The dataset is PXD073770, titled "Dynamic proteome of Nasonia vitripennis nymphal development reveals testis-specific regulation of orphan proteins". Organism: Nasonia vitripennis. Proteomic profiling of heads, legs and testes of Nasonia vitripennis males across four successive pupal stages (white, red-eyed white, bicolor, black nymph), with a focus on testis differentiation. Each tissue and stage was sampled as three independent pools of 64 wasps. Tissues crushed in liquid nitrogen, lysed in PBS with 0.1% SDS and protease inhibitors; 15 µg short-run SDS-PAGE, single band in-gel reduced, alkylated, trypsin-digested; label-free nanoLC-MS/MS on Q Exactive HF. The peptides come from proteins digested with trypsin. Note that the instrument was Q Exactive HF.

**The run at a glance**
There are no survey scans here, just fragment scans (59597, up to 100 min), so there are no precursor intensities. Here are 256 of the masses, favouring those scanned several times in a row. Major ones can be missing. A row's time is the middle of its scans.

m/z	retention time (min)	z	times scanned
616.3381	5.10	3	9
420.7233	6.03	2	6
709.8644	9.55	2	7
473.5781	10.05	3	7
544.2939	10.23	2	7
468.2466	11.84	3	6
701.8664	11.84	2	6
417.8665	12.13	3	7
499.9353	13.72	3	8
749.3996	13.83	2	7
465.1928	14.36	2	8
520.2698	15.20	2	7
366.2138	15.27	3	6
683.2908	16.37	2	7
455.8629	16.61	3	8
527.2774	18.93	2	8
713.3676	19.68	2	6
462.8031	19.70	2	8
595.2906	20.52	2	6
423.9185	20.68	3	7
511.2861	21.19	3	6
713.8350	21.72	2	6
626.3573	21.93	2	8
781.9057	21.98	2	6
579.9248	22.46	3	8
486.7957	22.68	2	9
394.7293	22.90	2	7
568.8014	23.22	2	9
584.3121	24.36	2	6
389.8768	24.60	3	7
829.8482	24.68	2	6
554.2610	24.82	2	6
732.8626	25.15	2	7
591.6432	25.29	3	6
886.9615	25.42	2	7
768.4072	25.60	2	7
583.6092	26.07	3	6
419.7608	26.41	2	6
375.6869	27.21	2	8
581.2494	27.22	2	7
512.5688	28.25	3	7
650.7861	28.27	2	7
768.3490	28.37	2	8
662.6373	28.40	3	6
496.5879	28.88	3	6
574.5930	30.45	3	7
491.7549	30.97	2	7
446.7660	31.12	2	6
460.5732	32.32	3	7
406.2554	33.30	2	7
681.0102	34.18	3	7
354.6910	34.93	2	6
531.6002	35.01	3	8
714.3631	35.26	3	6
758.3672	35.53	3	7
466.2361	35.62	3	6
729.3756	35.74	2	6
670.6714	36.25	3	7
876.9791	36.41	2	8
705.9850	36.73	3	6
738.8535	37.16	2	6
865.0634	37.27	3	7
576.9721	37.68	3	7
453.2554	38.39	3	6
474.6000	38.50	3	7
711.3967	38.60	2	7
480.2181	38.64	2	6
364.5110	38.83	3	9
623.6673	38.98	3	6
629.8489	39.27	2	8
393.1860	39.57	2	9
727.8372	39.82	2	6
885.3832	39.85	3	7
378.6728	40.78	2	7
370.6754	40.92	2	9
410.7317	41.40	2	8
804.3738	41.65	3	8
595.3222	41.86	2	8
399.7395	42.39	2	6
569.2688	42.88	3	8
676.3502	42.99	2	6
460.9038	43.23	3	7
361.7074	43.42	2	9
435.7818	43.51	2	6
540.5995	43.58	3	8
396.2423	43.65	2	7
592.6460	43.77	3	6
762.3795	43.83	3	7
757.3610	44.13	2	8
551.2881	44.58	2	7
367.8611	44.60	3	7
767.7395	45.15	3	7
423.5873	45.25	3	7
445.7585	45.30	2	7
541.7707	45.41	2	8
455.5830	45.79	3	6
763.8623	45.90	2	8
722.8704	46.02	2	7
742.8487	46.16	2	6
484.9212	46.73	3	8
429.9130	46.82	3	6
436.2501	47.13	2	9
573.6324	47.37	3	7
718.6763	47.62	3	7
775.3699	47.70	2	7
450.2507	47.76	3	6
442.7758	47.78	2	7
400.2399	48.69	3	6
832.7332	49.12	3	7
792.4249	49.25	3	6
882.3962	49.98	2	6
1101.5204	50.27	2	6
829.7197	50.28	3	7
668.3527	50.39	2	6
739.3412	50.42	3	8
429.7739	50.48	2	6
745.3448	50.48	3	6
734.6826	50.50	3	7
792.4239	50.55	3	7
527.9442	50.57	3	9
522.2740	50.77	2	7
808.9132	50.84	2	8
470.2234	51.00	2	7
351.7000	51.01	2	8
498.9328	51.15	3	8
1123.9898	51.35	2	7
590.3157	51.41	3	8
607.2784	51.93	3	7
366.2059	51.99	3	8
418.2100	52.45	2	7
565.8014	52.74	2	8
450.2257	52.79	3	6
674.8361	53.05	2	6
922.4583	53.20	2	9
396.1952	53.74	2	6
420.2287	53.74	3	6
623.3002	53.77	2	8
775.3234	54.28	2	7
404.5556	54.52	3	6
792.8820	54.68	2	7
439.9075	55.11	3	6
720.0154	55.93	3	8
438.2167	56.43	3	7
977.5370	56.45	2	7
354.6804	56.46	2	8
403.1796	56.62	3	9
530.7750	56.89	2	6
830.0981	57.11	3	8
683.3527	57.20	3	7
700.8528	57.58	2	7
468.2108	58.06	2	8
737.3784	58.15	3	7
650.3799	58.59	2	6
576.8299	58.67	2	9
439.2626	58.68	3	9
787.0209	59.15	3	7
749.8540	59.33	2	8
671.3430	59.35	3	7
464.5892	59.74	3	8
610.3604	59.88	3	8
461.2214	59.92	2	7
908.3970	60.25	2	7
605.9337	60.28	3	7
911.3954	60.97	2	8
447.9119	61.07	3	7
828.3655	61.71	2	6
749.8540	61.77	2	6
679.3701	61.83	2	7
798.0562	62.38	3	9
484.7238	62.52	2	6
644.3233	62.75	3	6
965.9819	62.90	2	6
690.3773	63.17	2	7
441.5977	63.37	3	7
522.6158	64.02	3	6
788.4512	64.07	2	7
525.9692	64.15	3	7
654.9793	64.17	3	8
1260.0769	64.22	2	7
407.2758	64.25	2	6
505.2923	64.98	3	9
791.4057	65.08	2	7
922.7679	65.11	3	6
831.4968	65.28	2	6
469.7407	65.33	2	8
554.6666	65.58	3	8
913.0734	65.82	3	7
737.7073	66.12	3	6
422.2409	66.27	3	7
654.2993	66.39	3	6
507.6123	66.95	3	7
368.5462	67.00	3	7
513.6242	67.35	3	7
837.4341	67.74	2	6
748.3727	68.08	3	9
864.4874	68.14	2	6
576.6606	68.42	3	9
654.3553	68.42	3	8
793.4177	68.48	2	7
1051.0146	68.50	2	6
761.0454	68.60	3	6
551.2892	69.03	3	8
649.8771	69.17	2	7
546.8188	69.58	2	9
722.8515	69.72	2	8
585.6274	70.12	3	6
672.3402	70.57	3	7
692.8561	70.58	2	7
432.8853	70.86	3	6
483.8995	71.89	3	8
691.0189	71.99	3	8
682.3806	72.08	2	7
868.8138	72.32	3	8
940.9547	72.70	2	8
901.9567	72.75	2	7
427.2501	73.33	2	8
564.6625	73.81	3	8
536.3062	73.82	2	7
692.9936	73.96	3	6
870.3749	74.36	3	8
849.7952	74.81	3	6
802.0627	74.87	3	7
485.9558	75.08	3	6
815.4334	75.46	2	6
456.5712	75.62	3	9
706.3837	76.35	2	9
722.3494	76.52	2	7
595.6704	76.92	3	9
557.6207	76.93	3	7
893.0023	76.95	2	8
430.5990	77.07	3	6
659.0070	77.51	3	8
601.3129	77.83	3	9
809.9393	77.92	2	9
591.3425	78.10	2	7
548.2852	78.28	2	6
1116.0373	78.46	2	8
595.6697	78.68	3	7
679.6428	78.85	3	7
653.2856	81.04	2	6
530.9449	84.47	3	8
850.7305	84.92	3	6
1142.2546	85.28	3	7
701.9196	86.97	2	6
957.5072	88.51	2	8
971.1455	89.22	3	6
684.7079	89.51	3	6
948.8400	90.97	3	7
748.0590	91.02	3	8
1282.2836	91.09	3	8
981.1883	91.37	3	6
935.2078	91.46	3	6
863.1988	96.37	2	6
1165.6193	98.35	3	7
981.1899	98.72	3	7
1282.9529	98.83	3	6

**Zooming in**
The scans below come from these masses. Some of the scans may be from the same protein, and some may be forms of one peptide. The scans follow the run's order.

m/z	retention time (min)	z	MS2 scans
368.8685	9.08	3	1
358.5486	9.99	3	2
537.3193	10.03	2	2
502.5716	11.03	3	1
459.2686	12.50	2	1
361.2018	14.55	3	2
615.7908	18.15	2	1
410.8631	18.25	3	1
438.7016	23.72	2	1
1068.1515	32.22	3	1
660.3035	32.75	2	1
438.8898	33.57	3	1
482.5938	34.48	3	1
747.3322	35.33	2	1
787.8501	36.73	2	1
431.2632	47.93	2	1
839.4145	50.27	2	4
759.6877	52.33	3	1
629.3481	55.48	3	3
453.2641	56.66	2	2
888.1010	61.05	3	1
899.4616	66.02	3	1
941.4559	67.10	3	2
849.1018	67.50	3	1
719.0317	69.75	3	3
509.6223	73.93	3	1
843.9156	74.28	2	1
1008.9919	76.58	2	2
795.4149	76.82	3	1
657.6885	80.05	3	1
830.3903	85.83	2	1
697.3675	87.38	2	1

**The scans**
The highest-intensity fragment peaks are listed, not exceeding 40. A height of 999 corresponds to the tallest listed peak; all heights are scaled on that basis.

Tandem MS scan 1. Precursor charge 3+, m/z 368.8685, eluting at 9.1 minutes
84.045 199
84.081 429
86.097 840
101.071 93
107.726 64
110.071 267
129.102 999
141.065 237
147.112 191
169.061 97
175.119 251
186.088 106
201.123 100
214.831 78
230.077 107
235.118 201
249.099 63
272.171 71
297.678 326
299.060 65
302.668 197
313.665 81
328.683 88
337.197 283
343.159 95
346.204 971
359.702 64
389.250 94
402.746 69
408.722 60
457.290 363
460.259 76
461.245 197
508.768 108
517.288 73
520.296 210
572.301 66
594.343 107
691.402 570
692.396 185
Assignments:
84.08 → immonium K-NH3
86.10 → immonium L/I
110.07 → immonium H
169.06 → b2-NH3
175.12 → y1
186.09 → b2
230.08 → internal-ND
235.12 → internal-PH
272.17 → y2
297.68 → y5++
343.16 → internal-NDI
346.20 → y6++
402.75 → y7++
457.29 → y4
460.26 → y8++
508.77 → y9-NH3++
517.29 → y9++
594.34 → y5
691.40 → y6
Call: ANDIPHGKPR (prob. 0.99)
From: La-related protein 7 (A0A7M7Q8C8)

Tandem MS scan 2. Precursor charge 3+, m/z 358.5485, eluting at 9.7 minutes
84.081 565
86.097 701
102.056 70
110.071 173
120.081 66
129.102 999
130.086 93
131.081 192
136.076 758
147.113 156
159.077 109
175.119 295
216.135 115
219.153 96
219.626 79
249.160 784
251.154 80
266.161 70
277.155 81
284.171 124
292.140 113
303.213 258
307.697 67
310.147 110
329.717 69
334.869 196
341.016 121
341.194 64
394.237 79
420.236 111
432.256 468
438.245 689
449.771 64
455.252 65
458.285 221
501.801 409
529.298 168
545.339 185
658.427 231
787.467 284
Assignments:
84.08 → immonium K-NH3
86.10 → immonium L/I
102.06 → immonium E
131.08 → a2
159.08 → b2
175.12 → y1
303.21 → y2
329.72 → y5++
334.87 → y8+++
394.24 → y6++
432.26 → y3
449.77 → y7-NH3++
458.29 → y7++
501.80 → y8++
529.30 → b5
545.34 → y4
658.43 → y5
787.47 → y6
Call: ASKELIEKR (prob. 0.99)
From: Eukaryotic translation initiation factor 3 subunit B (A0A7M7GFP2)

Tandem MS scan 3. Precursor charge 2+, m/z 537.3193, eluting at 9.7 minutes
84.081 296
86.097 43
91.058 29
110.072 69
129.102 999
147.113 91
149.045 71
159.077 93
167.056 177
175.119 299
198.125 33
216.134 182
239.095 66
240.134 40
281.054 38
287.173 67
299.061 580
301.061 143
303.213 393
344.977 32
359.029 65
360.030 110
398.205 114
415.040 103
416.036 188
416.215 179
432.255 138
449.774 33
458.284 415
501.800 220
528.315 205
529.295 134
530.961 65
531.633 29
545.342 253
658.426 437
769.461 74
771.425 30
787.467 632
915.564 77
Same neutral mass as scan 2, in a different charge state and at about the same time. The peaks in common include that scan's y1, y2, y3, y4, y5, y6, y7++ and y8++.
Assignments:
84.08 → immonium K-NH3
86.10 → immonium L/I
159.08 → b2
175.12 → y1
198.13 → internal-SK-H2O
216.13 → internal-SK
287.17 → b3
303.21 → y2
398.21 → b4-H2O
416.22 → b4
432.26 → y3
449.77 → y7-NH3++
458.28 → y7++
501.80 → y8++
528.32 → prec-H2O++
529.30 → b5
545.34 → y4
658.43 → y5
769.46 → y6-H2O
771.43 → b7
787.47 → y6
915.56 → y7
Call: ASKELIEKR (prob. 0.99)
From: Eukaryotic translation initiation factor 3 subunit B (A0A7M7GFP2)

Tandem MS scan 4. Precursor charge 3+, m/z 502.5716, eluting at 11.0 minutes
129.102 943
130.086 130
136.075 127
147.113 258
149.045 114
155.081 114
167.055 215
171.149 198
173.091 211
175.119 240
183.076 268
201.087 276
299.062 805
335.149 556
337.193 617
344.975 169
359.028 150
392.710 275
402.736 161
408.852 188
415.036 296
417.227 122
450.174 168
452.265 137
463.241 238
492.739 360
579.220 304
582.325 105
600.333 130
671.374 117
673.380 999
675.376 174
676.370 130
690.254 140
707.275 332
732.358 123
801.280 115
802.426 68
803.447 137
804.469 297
Assignments:
175.12 → y1
335.15 → y2
450.17 → y3
579.22 → y4
582.33 → b6-H2O
600.33 → b6
671.37 → b7
690.25 → y5-NH3
707.28 → y5
Call: LKAEGTAQQEDC(cam)R (prob. 0.99)
From: Isoleucine--tRNA ligase, cytoplasmic (100119155, A0A7M7GD49)

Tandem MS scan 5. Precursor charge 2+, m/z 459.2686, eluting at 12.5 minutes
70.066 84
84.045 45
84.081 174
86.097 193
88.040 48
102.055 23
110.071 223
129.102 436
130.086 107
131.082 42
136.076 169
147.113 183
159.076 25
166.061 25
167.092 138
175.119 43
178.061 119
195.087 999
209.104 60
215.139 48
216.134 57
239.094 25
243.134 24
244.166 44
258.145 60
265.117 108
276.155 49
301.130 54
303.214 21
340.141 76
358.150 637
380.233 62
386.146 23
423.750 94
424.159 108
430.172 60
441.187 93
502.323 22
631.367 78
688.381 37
Compared with scan 2, this peptide measures about 156.10 Da lighter. The peaks in common include scan 2's b2. Moved by the same mass, divided by the ion's charge: scan 2's y2 to 147.11 (y1 here), y3 to 276.16 (y2 here), y5 to 502.32 (y4 here), y6 to 631.37 (y5 here), y7++ to 380.23 (y6++ here).
Assignments:
84.05 → immonium E-H2O
84.08 → immonium K-NH3
86.10 → immonium L/I
102.06 → immonium E
129.10 → y1-H2O
130.09 → y1-NH3
131.08 → a2
147.11 → y1
159.08 → b2
258.15 → y2-H2O
276.16 → y2
380.23 → y6++
423.75 → y7++
502.32 → y4
631.37 → y5
Call: ASKELIEK (prob. 0.99)
From: Eukaryotic translation initiation factor 3 subunit B (A0A7M7GFP2)

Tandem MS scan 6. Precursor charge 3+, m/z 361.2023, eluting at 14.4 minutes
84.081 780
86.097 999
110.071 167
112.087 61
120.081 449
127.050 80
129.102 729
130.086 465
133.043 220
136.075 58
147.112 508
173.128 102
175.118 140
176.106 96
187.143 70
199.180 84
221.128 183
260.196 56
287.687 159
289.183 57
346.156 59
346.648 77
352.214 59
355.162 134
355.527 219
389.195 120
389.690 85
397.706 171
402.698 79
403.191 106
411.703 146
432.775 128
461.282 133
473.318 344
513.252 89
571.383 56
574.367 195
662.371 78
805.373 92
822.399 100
Assignments:
84.08 → immonium K-NH3
86.10 → immonium L/I
110.07 → immonium H
112.09 → immonium R-NH3
129.10 → y1-H2O
130.09 → y1-NH3
133.04 → a1
147.11 → y1
187.14 → y3++
260.20 → y2
346.16 → b6-H2O++
346.65 → b6-NH3++
355.16 → b6++
355.53 → prec-NH3+++
402.70 → b7-H2O++
403.19 → b7-NH3++
411.70 → b7++
432.78 → y7++
461.28 → y8++
571.38 → y5
805.37 → b7-NH3
822.40 → b7
Call: C(cam)GHRPTLLK (prob. 0.99)
From: Eukaryotic translation initiation factor 3 subunit B (A0A7M7GFP2)

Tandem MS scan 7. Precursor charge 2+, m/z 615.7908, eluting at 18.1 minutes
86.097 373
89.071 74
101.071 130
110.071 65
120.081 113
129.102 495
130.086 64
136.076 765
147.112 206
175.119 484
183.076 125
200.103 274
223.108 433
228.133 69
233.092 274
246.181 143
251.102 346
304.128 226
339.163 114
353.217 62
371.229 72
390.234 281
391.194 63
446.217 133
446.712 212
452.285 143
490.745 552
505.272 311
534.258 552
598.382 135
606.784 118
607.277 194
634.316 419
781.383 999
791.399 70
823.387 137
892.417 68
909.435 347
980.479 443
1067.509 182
Assignments:
101.07 → immonium Q
120.08 → immonium F
136.08 → immonium Y
175.12 → y1
200.10 → internal-AQ
223.11 → a2
233.09 → b2-H2O
251.10 → b2
304.13 → b3-H2O
391.19 → y6++
446.22 → y7-H2O++
446.71 → y7-NH3++
490.75 → y8++
505.27 → y4
534.26 → y9++
606.78 → prec-H2O++
607.28 → prec-NH3++
634.32 → y5
781.38 → y6
892.42 → y7-NH3
909.44 → y7
980.48 → y8
1067.51 → y9
Call: YSAQFESKDR (prob. 0.99)
From: Eukaryotic translation initiation factor 3 subunit B (A0A7M7GFP2)

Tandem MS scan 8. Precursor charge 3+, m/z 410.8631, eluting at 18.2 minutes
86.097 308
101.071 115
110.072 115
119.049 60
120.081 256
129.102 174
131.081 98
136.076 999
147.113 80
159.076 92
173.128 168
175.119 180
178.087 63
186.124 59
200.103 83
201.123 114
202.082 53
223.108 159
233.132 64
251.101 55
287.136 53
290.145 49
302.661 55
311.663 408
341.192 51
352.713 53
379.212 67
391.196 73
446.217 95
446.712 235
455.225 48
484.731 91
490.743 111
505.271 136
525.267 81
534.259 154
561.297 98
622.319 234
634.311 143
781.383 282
Same neutral mass as scan 7, at another charge and at about the same time. The peaks in common include that scan's b2, y1, y4, y5, y6, y6++, y8++ and y9++.
Assignments:
101.07 → immonium Q
120.08 → immonium F
131.08 → internal-SA-CO
136.08 → immonium Y
159.08 → internal-SA
175.12 → y1
200.10 → internal-AQ
223.11 → a2
251.10 → b2
287.14 → internal-SAQ
290.15 → y2
391.20 → y6++
446.22 → y7-H2O++
446.71 → y7-NH3++
455.23 → y7++
490.74 → y8++
505.27 → y4
534.26 → y9++
634.31 → y5
781.38 → y6
Call: YSAQFESKDR (prob. 0.99)
From: Eukaryotic translation initiation factor 3 subunit B (A0A7M7GFP2)

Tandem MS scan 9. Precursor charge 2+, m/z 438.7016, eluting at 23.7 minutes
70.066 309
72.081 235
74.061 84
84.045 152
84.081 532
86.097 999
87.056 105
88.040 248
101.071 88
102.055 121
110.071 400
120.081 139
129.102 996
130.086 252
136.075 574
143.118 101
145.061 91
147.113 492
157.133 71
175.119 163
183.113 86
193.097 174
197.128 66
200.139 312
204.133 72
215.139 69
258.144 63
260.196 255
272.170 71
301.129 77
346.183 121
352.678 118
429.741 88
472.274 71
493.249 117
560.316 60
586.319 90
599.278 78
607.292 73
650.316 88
Assignments:
70.07 → immonium P
87.06 → immonium N
88.04 → a1
120.08 → immonium F
145.06 → a2
175.12 → y1
346.18 → y3
352.68 → y6++
493.25 → y4
607.29 → y5
Call: DGPNFGNR (prob. 0.90)

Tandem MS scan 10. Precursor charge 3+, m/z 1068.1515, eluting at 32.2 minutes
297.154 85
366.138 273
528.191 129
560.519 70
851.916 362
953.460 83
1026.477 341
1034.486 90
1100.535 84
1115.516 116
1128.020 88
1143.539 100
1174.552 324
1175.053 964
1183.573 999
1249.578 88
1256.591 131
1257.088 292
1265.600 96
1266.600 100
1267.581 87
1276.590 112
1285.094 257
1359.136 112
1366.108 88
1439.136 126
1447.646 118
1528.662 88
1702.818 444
Assignments: nothing assigned
Call: no peptide assigned

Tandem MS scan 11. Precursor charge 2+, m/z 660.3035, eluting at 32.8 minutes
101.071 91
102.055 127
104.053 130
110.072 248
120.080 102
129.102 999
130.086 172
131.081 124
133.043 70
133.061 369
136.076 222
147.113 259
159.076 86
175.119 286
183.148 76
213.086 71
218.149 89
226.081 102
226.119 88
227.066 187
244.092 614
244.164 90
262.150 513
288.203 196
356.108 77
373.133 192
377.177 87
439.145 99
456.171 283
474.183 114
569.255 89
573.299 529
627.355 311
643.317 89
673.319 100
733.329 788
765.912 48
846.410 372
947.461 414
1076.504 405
Assignments:
101.07 → immonium Q
102.06 → immonium E
133.04 → immonium C(cam)
175.12 → y1
226.08 → b2-H2O
227.07 → b2-NH3
244.09 → b2
262.15 → y2
356.11 → b3-NH3
373.13 → b3
377.18 → y3
456.17 → b4-H2O
474.18 → b4
569.26 → b5-H2O
573.30 → y5
733.33 → y6
846.41 → y7
947.46 → y8
1076.50 → y9
Call: DQETIC(cam)PVDSR (prob. 0.90)
From: Isoleucine--tRNA ligase, cytoplasmic (100119155, A0A7M7GD49)

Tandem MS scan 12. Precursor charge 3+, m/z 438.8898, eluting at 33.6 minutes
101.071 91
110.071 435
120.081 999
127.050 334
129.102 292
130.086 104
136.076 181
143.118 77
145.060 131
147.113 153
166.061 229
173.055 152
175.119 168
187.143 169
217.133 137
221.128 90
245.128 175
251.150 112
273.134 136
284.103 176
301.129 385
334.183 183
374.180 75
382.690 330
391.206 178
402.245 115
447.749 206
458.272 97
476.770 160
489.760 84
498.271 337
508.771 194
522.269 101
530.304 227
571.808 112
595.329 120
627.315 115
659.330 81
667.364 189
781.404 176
Assignments:
101.07 → immonium Q
110.07 → immonium H
120.08 → immonium F
145.06 → a2
173.06 → b2
175.12 → y1
334.18 → y5++
382.69 → y6-NH3++
391.21 → y6++
402.25 → y3
447.75 → y7++
489.76 → y8-NH3++
498.27 → y8++
530.30 → y4
571.81 → y9++
667.36 → y5
781.40 → y6
Call: GDFTLNHQNLR (prob. 0.99)
From: Isoleucine--tRNA ligase, cytoplasmic (100119155, A0A7M7GD49)

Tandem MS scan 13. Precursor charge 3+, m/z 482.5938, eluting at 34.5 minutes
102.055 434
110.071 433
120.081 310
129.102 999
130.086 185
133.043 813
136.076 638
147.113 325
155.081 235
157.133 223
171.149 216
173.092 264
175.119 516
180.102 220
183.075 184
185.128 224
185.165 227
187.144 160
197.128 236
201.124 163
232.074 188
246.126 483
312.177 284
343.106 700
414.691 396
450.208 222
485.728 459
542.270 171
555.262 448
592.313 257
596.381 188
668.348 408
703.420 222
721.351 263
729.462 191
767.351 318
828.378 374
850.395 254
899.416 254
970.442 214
Assignments:
102.06 → immonium E
129.10 → y1-H2O
130.09 → y1-NH3
147.11 → y1
592.31 → y5
596.38 → b6
721.35 → y6
850.40 → y7
Call: SAKPVIEETMNVK (prob. 0.90)
From: Isoleucine--tRNA ligase, cytoplasmic (100119155, A0A7M7GD49)
Likely also present: EAC(cam)LAAC(cam)LNEHR (3+), giving y1 175.12, y2 312.18, y4 555.26, y5 668.35, y6 828.38, y7 899.42

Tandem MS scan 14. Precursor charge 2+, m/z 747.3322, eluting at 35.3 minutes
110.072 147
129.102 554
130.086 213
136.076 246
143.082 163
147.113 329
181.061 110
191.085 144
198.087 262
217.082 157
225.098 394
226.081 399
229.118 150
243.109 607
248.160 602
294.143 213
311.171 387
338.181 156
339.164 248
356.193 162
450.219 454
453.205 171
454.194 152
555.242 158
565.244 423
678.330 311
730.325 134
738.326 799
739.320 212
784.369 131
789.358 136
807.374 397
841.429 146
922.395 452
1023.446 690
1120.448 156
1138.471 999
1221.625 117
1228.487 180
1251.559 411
Assignments:
129.10 → y1-H2O
130.09 → y1-NH3
147.11 → y1
217.08 → internal-DT
225.10 → b2-H2O
226.08 → b2-NH3
229.12 → internal-ID
243.11 → b2
248.16 → y2
338.18 → b3-H2O
339.16 → b3-NH3
356.19 → b3
450.22 → y4
453.21 → b4-H2O
454.19 → b4-NH3
555.24 → b5-NH3
565.24 → y5
678.33 → y6
738.33 → prec-H2O++
789.36 → y7-H2O
807.37 → y7
922.40 → y8
1023.45 → y9
1138.47 → y10
1228.49 → b11-H2O
1251.56 → y11
Call: QNIDTDELDSDTK (prob. 0.99)
From: Eukaryotic translation initiation factor 3 subunit B (A0A7M7GFP2)

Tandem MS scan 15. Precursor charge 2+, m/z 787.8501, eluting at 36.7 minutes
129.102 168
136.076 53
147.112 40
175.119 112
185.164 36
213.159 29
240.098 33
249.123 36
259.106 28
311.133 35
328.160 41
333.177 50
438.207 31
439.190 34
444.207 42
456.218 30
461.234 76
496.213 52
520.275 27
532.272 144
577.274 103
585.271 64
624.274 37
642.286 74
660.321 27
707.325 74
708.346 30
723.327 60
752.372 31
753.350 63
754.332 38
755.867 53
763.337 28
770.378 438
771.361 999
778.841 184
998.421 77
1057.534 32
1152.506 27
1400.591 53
Assignments:
136.08 → immonium Y
175.12 → y1
249.12 → a2
259.11 → b2-H2O
577.27 → y4
585.27 → y9++
723.33 → y11++
763.34 → y6
778.84 → prec-H2O++
998.42 → b8
1152.51 → y9-NH3
Call: EFESYRADC(cam)IER (prob. 0.90)
From: Eukaryotic translation initiation factor 3 subunit B (A0A7M7GFP2)

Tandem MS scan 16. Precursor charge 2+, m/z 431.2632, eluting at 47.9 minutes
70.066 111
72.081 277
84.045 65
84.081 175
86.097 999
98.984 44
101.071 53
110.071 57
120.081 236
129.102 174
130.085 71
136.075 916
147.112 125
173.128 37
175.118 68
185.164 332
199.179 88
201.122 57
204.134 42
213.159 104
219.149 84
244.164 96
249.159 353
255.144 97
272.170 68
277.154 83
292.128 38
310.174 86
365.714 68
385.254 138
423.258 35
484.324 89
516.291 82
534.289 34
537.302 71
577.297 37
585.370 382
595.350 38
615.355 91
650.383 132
Assignments:
70.07 → immonium P
72.08 → immonium V
86.10 → immonium L/I
136.08 → immonium Y
173.13 → internal-TV-CO
175.12 → y1
185.16 → internal-VL-CO
201.12 → internal-TV
213.16 → internal-VL
249.16 → a2
255.14 → y2-NH3
272.17 → y2
277.15 → b2
365.71 → y6-H2O++
385.25 → y3
484.32 → y4
585.37 → y5
Call: LYTVLPR (prob. 0.99)
From: Isoleucine--tRNA ligase, cytoplasmic (100119155, A0A7M7GD49)

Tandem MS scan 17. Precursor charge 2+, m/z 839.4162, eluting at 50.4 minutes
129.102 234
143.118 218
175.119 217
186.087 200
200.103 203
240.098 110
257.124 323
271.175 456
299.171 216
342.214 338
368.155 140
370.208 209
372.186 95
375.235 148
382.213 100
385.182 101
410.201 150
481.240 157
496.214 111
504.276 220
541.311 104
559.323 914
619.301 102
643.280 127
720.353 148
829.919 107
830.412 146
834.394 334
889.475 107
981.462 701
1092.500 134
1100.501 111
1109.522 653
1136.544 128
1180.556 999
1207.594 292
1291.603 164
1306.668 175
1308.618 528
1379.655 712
Assignments:
129.10 → y1-H2O
240.10 → b2-NH3
257.12 → b2
368.16 → b3-NH3
385.18 → b3
496.21 → b4-NH3
559.32 → y5
643.28 → b5-NH3
830.41 → prec-H2O++
889.48 → y9
Call: QQQQFQ(deam)SSGVPPFAK (prob. 0.30); else QQQQFQSSGVPPFAK with an M+1 precursor (prob. 0.30); else QQQQ(deam)FQSSGVPPFAK (prob. 0.20); else something unlisted (prob. 0.20)
The 1 Da shift has two readings: isotope or deamidation.
From: Isoleucine--tRNA ligase, cytoplasmic (100119155, A0A7M7GD49)

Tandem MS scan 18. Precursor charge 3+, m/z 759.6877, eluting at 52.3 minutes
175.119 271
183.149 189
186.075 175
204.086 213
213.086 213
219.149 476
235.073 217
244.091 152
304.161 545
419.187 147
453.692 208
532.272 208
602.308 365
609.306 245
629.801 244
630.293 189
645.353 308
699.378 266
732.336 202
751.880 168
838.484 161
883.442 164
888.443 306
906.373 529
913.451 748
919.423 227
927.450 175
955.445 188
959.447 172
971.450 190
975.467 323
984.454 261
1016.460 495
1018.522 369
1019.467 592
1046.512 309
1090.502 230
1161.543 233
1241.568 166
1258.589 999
Assignments:
175.12 → y1
213.09 → internal-PD
244.09 → internal-NE
304.16 → y2
419.19 → y3
453.69 → b8++
532.27 → y4
629.80 → y11++
645.35 → y5
888.44 → y7
906.37 → b8
975.47 → y8
1019.47 → b9
1046.51 → y9
1161.54 → y10
1241.57 → y11-NH3
1258.59 → y11
Call: GSSVHYQM(ox)IPDASNELIDER (prob. 0.99)
From: Isoleucine--tRNA ligase, cytoplasmic (100119155, A0A7M7GD49)

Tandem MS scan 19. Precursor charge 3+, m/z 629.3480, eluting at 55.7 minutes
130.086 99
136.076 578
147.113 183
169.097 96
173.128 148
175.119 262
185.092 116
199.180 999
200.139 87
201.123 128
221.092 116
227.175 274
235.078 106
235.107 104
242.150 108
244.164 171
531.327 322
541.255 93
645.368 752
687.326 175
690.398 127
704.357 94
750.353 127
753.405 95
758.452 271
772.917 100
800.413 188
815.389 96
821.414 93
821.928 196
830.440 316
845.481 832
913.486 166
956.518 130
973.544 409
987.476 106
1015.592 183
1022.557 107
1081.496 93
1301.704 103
Assignments:
173.13 → internal-SL-CO
175.12 → y1
199.18 → a2
201.12 → internal-SL
227.18 → b2
242.15 → internal-IQ
531.33 → y5
645.37 → y6
758.45 → y7
772.92 → y14++
800.41 → b7
821.93 → y15-NH3++
830.44 → y15++
845.48 → y8
913.49 → b8
956.52 → y9-NH3
973.54 → y9
1301.70 → y12
Call: LIDDKTNIQSLNGSLVR (prob. 0.99)
From: Isoleucine--tRNA ligase, cytoplasmic (100119155, A0A7M7GD49)

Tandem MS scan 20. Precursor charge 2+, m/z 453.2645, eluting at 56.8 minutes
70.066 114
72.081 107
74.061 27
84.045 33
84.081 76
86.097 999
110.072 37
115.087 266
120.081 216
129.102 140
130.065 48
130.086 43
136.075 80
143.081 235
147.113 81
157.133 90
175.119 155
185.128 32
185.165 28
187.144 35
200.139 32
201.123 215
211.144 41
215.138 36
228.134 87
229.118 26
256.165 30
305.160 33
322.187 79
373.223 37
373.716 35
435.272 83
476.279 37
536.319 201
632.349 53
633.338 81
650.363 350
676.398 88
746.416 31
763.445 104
Assignments:
74.06 → immonium T
86.10 → immonium L/I
115.09 → a2
120.08 → immonium F
143.08 → b2
157.13 → internal-AL-CO
175.12 → y1
185.13 → internal-AL
187.14 → internal-TL-CO
200.14 → internal-LN-CO
215.14 → internal-TL
228.13 → internal-LN
256.17 → b3
305.16 → y2-NH3
322.19 → y2
373.22 → y6-H2O++
373.72 → y6-NH3++
435.27 → y3
536.32 → y4
632.35 → y5-H2O
633.34 → y5-NH3
650.36 → y5
746.42 → y6-NH3
763.45 → y6
Call: AALNTLFR (prob. 0.99)
From: Isoleucine--tRNA ligase, cytoplasmic (100119155, A0A7M7GD49)

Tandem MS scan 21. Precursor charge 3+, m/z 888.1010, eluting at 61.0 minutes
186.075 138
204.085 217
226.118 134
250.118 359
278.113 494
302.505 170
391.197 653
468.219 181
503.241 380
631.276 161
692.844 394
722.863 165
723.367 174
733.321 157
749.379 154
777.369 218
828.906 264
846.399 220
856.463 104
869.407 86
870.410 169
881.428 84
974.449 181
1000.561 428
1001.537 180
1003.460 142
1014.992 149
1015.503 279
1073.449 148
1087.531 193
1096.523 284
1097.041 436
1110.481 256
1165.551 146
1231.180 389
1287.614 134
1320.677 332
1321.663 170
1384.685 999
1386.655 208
Assignments:
468.22 → b5
631.28 → b6
722.86 → y12++
723.37 → y12++ M+1
828.91 → y14++
1003.46 → b9
1014.99 → y17++
1087.53 → y18-H2O++
1096.52 → y18++
Call: GSSVHYQMIPDASNELIDERIER with an M+3 precursor (prob. 0.60); else something unlisted (prob. 0.40)
From: Isoleucine--tRNA ligase, cytoplasmic (100119155, A0A7M7GD49), if the peptide is right

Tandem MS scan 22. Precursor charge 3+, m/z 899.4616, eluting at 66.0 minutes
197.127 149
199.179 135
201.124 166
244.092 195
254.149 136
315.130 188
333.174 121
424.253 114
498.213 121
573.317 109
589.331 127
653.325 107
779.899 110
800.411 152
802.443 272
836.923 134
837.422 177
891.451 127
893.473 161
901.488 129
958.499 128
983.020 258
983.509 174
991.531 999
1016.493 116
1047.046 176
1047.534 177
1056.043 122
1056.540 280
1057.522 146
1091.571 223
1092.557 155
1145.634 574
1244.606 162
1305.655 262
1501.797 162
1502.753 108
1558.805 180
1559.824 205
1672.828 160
Assignments:
197.13 → internal-PV
201.12 → b2
244.09 → internal-NE
254.15 → b3-H2O
315.13 → internal-ANE
333.17 → y3
424.25 → internal-PVLN
498.21 → b5-NH3
573.32 → y10++
589.33 → y5
653.33 → y11++
779.90 → y14++
802.44 → y7
836.92 → y15++
837.42 → y15++ M+1
893.47 → y16++
983.02 → y18-NH3++
991.53 → y18++
1047.05 → y19-H2O++
1047.53 → y19-NH3++
1056.04 → y19++
1056.54 → y19++ M+1
1091.57 → y20++
1145.63 → y10
1305.66 → y11
1501.80 → y13
1558.81 → y14
1672.83 → y15
Call: LSANEAEPVLNGPVC(cam)PFVNVQKGEK (prob. 0.99)
From: Isoleucine--tRNA ligase, cytoplasmic (100119155, A0A7M7GD49)

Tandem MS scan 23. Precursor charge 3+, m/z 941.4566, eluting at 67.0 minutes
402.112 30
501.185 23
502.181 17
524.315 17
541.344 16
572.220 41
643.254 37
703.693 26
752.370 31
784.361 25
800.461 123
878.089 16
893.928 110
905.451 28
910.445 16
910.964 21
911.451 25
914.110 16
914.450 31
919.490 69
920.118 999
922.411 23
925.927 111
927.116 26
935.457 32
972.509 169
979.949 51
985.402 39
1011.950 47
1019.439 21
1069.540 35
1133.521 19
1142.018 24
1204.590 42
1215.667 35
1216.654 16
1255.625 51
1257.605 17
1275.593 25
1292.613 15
Assignments: nothing assigned
Call: unknown

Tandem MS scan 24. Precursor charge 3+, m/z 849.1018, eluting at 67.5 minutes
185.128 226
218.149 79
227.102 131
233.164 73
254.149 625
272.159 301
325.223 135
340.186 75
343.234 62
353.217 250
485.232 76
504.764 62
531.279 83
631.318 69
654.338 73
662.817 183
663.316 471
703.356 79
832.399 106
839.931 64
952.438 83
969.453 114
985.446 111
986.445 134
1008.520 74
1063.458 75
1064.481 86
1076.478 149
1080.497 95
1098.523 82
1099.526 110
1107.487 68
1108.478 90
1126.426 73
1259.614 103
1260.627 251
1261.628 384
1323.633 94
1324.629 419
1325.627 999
Assignments:
233.16 → a2
952.44 → y8
1063.46 → y9-NH3
1080.50 → y9
1259.61 → y11-NH3
1260.63 → y11-NH3 M+1
1261.63 → y11-NH3 M+2
Call: LFPIAYHQAINPVQGQQDFTEK with an M+1 precursor (prob. 0.55); else something unlisted (prob. 0.45)
From: Division abnormally delayed protein (A0A7M7GC76), if the peptide is right

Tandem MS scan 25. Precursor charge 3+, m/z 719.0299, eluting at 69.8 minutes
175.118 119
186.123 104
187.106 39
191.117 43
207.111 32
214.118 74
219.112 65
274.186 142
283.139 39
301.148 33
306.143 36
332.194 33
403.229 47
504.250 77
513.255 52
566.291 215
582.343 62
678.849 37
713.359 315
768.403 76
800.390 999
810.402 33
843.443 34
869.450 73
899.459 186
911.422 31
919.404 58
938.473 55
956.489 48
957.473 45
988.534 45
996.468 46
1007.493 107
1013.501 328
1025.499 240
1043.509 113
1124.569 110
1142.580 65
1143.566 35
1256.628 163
Assignments:
175.12 → y1
186.12 → internal-VN-CO
187.11 → internal-SV
191.12 → a2
214.12 → internal-VN
219.11 → b2
274.19 → y2
283.14 → internal-SVN-H2O
301.15 → internal-SVN
332.19 → b3
403.23 → y3
513.26 → b10-H2O++
566.29 → y4
582.34 → b5
713.36 → y5
768.40 → b7
800.39 → y6
869.45 → b8
899.46 → y7
938.47 → b9-H2O
956.49 → b9
996.47 → y8-NH3
1013.50 → y8
1025.50 → b10-H2O
1043.51 → b10
1124.57 → b11-H2O
1142.58 → b11
1256.63 → b12
Call: FAIIHGETSSVNVSFYEVR (prob. 0.99)
From: Eukaryotic translation initiation factor 3 subunit B (A0A7M7GFP2)

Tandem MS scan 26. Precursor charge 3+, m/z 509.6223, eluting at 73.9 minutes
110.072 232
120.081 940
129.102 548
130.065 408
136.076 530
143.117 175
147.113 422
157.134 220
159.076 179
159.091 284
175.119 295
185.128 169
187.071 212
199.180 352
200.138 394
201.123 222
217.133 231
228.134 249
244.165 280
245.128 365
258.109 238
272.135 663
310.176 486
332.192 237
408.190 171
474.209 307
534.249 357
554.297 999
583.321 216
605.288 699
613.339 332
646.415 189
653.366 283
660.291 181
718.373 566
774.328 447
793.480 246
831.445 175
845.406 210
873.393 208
Assignments:
129.10 → y1-H2O
147.11 → y1
200.14 → a2
228.13 → b2
332.19 → y3
534.25 → y5
583.32 → b6
605.29 → y6
718.37 → y7
Call: NLIANGLILASDGQK (prob. 0.99)
From: Isoleucine--tRNA ligase, cytoplasmic (100119155, A0A7M7GD49)

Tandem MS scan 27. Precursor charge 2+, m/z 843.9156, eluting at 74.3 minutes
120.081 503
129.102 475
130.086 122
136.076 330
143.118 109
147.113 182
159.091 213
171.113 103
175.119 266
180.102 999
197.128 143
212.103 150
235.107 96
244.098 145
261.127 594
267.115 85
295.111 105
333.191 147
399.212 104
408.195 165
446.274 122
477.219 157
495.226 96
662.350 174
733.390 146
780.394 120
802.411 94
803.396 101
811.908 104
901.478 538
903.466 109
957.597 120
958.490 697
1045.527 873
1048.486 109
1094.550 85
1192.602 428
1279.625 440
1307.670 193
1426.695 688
Assignments:
120.08 → immonium F
175.12 → y1
197.13 → b2-CH4SO
235.11 → internal-FS
261.13 → b2
267.12 → internal-M(ox)F-CO
295.11 → internal-M(ox)F
333.19 → y3
408.20 → b3
446.27 → y4
477.22 → b4-H2O
495.23 → b4
662.35 → y6
733.39 → y7
811.91 → prec-CH4SO++
901.48 → y9
958.49 → y10
1045.53 → y11
1192.60 → y12
1279.63 → y13
1426.70 → y14
Call: IM(ox)FSFSGPAASELSAR (prob. 0.99)
From: Isoleucine--tRNA ligase, cytoplasmic (100119155, A0A7M7GD49)

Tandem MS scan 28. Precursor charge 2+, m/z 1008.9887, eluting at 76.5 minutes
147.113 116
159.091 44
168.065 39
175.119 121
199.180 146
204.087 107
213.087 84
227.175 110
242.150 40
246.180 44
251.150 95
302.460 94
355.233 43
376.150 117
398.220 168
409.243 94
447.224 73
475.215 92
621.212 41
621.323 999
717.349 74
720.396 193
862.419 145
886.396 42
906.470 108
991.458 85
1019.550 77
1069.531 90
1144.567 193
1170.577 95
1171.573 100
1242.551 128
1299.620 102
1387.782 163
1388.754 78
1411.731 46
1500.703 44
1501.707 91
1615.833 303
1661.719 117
Assignments:
147.11 → y1
159.09 → immonium W
199.18 → a2
213.09 → internal-PD
227.18 → b2
242.15 → internal-LQ
246.18 → y2
355.23 → b3
376.15 → internal-PDY
409.24 → y3
475.22 → internal-VPDY
621.32 → y5
720.40 → y6
906.47 → y7
1069.53 → y8
1170.58 → y9
1171.57 → y9 M+1
1299.62 → y10
1500.70 → y12
1501.71 → y12 M+1
Call: LLQC(cam)NSETYWVPDYVK with an M+2 precursor (prob. 0.98)
From: Isoleucine--tRNA ligase, cytoplasmic (100119155, A0A7M7GD49)

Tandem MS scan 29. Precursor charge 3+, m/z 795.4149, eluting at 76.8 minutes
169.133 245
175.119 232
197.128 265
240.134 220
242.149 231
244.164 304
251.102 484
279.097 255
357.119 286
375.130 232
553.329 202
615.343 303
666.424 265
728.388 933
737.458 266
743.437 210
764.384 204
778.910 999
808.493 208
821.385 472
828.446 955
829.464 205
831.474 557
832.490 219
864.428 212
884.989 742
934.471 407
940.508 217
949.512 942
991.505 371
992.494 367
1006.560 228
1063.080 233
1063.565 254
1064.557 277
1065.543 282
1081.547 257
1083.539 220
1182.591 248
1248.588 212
Assignments:
244.16 → a3
831.47 → y7
991.51 → y8
Call: LSANEAEPVLNGPVC(cam)PFVNVQK with an M+2 precursor (prob. 0.50); else LSANEAEPVLN(deam)GPVC(cam)PFVNVQK with an M+1 precursor (prob. 0.05); else something unlisted (prob. 0.45)
The 1 Da shift has two readings: isotope or deamidation.
From: Isoleucine--tRNA ligase, cytoplasmic (100119155, A0A7M7GD49), if the peptide is right

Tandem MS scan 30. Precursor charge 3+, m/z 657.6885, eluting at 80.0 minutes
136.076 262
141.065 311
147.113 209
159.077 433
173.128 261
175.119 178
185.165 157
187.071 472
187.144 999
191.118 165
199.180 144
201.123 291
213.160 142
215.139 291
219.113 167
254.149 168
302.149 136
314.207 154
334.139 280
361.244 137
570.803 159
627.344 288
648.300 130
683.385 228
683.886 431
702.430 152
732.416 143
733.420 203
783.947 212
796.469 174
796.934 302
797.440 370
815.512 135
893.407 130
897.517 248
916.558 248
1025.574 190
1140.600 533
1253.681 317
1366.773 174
Assignments:
147.11 → y1
159.08 → a2
173.13 → internal-TV-CO
185.17 → internal-VL-CO
187.07 → b2
187.14 → internal-TL-CO
191.12 → internal-FA-CO
201.12 → internal-TV
213.16 → internal-VL
215.14 → internal-TL
219.11 → internal-FA
314.21 → internal-TVL
334.14 → b3
361.24 → y3
570.80 → y10++
627.34 → y11++
683.39 → y6
683.89 → y12++
733.42 → y13++
783.95 → y14++
796.47 → y7
897.52 → y8
1025.57 → y9
1140.60 → y10
1253.68 → y11
1366.77 → y12
Call: GEFATVLLDQTLNHATLK (prob. 0.99)
From: Isoleucine--tRNA ligase, cytoplasmic (100119155, A0A7M7GD49)

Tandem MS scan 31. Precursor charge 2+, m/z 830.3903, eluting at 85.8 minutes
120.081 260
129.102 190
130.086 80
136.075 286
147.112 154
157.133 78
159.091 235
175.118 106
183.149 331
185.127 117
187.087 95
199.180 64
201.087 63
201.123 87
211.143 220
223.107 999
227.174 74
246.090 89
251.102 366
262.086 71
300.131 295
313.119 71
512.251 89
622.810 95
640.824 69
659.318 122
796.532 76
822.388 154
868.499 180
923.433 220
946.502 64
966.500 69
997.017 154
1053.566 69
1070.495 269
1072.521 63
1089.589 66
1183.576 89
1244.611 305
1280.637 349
Assignments:
120.08 → immonium F
129.10 → y1-H2O
130.09 → y1-NH3
136.08 → immonium Y
147.11 → y1
183.15 → internal-PL-CO
211.14 → internal-PL
223.11 → a2
251.10 → b2
512.25 → y4
640.82 → y10++
659.32 → y5
822.39 → y6
923.43 → y7
1070.50 → y8
1183.58 → y9
1280.64 → y10
Call: SYEPLFTYFAYMK (prob. 0.99)
From: Isoleucine--tRNA ligase, cytoplasmic (100119155, A0A7M7GD49)

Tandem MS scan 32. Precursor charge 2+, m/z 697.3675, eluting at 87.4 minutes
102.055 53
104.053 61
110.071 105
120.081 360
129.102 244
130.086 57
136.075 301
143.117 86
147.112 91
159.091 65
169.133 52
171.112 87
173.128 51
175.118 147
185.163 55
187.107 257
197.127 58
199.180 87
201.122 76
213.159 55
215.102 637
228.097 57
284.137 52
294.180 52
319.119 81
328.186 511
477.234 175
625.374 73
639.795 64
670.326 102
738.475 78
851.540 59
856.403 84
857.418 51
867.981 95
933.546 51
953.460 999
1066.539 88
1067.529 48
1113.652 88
Assignments:
120.08 → immonium F
136.08 → immonium Y
159.09 → immonium W
175.12 → y1
185.16 → internal-VL-CO
187.11 → a2
213.16 → internal-VL
215.10 → b2
284.14 → internal-PW
328.19 → b3
477.23 → y7++
670.33 → y5
856.40 → y6
953.46 → y7
1066.54 → y8
Call: DVLLPWYNAFR (prob. 0.99)
From: Isoleucine--tRNA ligase, cytoplasmic (100119155, A0A7M7GD49)

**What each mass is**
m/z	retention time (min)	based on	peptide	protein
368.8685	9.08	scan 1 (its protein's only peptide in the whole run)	ANDIPHGKPR	La-related protein 7 (A0A7M7Q8C8) (rests on one peptide)
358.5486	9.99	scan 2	ASKELIEKR	Eukaryotic translation initiation factor 3 subunit B (A0A7M7GFP2)
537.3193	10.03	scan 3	ASKELIEKR	Eukaryotic translation initiation factor 3 subunit B (A0A7M7GFP2)
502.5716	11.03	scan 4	LKAEGTAQQEDC(cam)R	Isoleucine--tRNA ligase, cytoplasmic (A0A7M7GD49)
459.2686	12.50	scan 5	ASKELIEK	Eukaryotic translation initiation factor 3 subunit B (A0A7M7GFP2)
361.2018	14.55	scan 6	C(cam)GHRPTLLK	Eukaryotic translation initiation factor 3 subunit B (A0A7M7GFP2)
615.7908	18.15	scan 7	YSAQFESKDR	Eukaryotic translation initiation factor 3 subunit B (A0A7M7GFP2)
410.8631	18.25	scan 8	YSAQFESKDR	Eukaryotic translation initiation factor 3 subunit B (A0A7M7GFP2)
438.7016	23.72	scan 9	DGPNFGNR	-
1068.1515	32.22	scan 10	unknown	-
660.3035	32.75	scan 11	DQETIC(cam)PVDSR	Isoleucine--tRNA ligase, cytoplasmic (A0A7M7GD49)
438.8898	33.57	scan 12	GDFTLNHQNLR	Isoleucine--tRNA ligase, cytoplasmic (A0A7M7GD49)
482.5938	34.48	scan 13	SAKPVIEETMNVK	Isoleucine--tRNA ligase, cytoplasmic (A0A7M7GD49)
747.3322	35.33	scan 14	QNIDTDELDSDTK	Eukaryotic translation initiation factor 3 subunit B (A0A7M7GFP2)
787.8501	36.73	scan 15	EFESYRADC(cam)IER	Eukaryotic translation initiation factor 3 subunit B (A0A7M7GFP2)
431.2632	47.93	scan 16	LYTVLPR	Isoleucine--tRNA ligase, cytoplasmic (A0A7M7GD49)
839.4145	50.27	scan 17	QQQQFQ(deam)SSGVPPFAK (uncertain)	Isoleucine--tRNA ligase, cytoplasmic (A0A7M7GD49)
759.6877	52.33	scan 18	GSSVHYQM(ox)IPDASNELIDER	Isoleucine--tRNA ligase, cytoplasmic (A0A7M7GD49)
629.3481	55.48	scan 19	LIDDKTNIQSLNGSLVR	Isoleucine--tRNA ligase, cytoplasmic (A0A7M7GD49)
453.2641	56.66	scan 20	AALNTLFR	Isoleucine--tRNA ligase, cytoplasmic (A0A7M7GD49)
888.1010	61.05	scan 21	GSSVHYQMIPDASNELIDERIER with an M+3 precursor (uncertain)	Isoleucine--tRNA ligase, cytoplasmic (A0A7M7GD49), if the peptide is right
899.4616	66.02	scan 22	LSANEAEPVLNGPVC(cam)PFVNVQKGEK	Isoleucine--tRNA ligase, cytoplasmic (A0A7M7GD49)
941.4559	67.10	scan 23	unknown	-
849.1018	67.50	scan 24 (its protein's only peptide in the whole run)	LFPIAYHQAINPVQGQQDFTEK with an M+1 precursor (uncertain)	Division abnormally delayed protein (A0A7M7GC76), if the peptide is right (rests on one peptide)
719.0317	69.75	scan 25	FAIIHGETSSVNVSFYEVR	Eukaryotic translation initiation factor 3 subunit B (A0A7M7GFP2)
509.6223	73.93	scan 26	NLIANGLILASDGQK	Isoleucine--tRNA ligase, cytoplasmic (A0A7M7GD49)
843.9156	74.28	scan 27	IM(ox)FSFSGPAASELSAR	Isoleucine--tRNA ligase, cytoplasmic (A0A7M7GD49)
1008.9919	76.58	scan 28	LLQC(cam)NSETYWVPDYVK with an M+2 precursor	Isoleucine--tRNA ligase, cytoplasmic (A0A7M7GD49)
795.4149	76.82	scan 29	LSANEAEPVLNGPVC(cam)PFVNVQK with an M+2 precursor (uncertain)	Isoleucine--tRNA ligase, cytoplasmic (A0A7M7GD49), if the peptide is right
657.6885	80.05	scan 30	GEFATVLLDQTLNHATLK	Isoleucine--tRNA ligase, cytoplasmic (A0A7M7GD49)
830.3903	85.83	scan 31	SYEPLFTYFAYMK	Isoleucine--tRNA ligase, cytoplasmic (A0A7M7GD49)
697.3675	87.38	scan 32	DVLLPWYNAFR	Isoleucine--tRNA ligase, cytoplasmic (A0A7M7GD49)

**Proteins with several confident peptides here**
- Scans 2, 3, 5, 6, 7, 8, 14, 15 and 25: 7 peptides of Eukaryotic translation initiation factor 3 subunit B (A0A7M7GFP2). These scans cover residues 470-497, 620-629, 635-643, 649-660 and 673-685 of its 704 residues.
- Scans 4, 11, 12, 13, 16, 17, 18, 19, 20, 22, 26, 27, 28, 30, 31 and 32: 16 peptides of Isoleucine--tRNA ligase, cytoplasmic (100119155, A0A7M7GD49). These scans cover residues 288-300, 345-355, 426-441, 587-601, 652-662, 716-722, 742-762, 800-819, 949-964, 1054-1066, 1098-1112, 1129-1146, 1168-1184, 1194-1218 and 1229-1239 of its 1268 residues. Scans 21 and 29 may belong here too.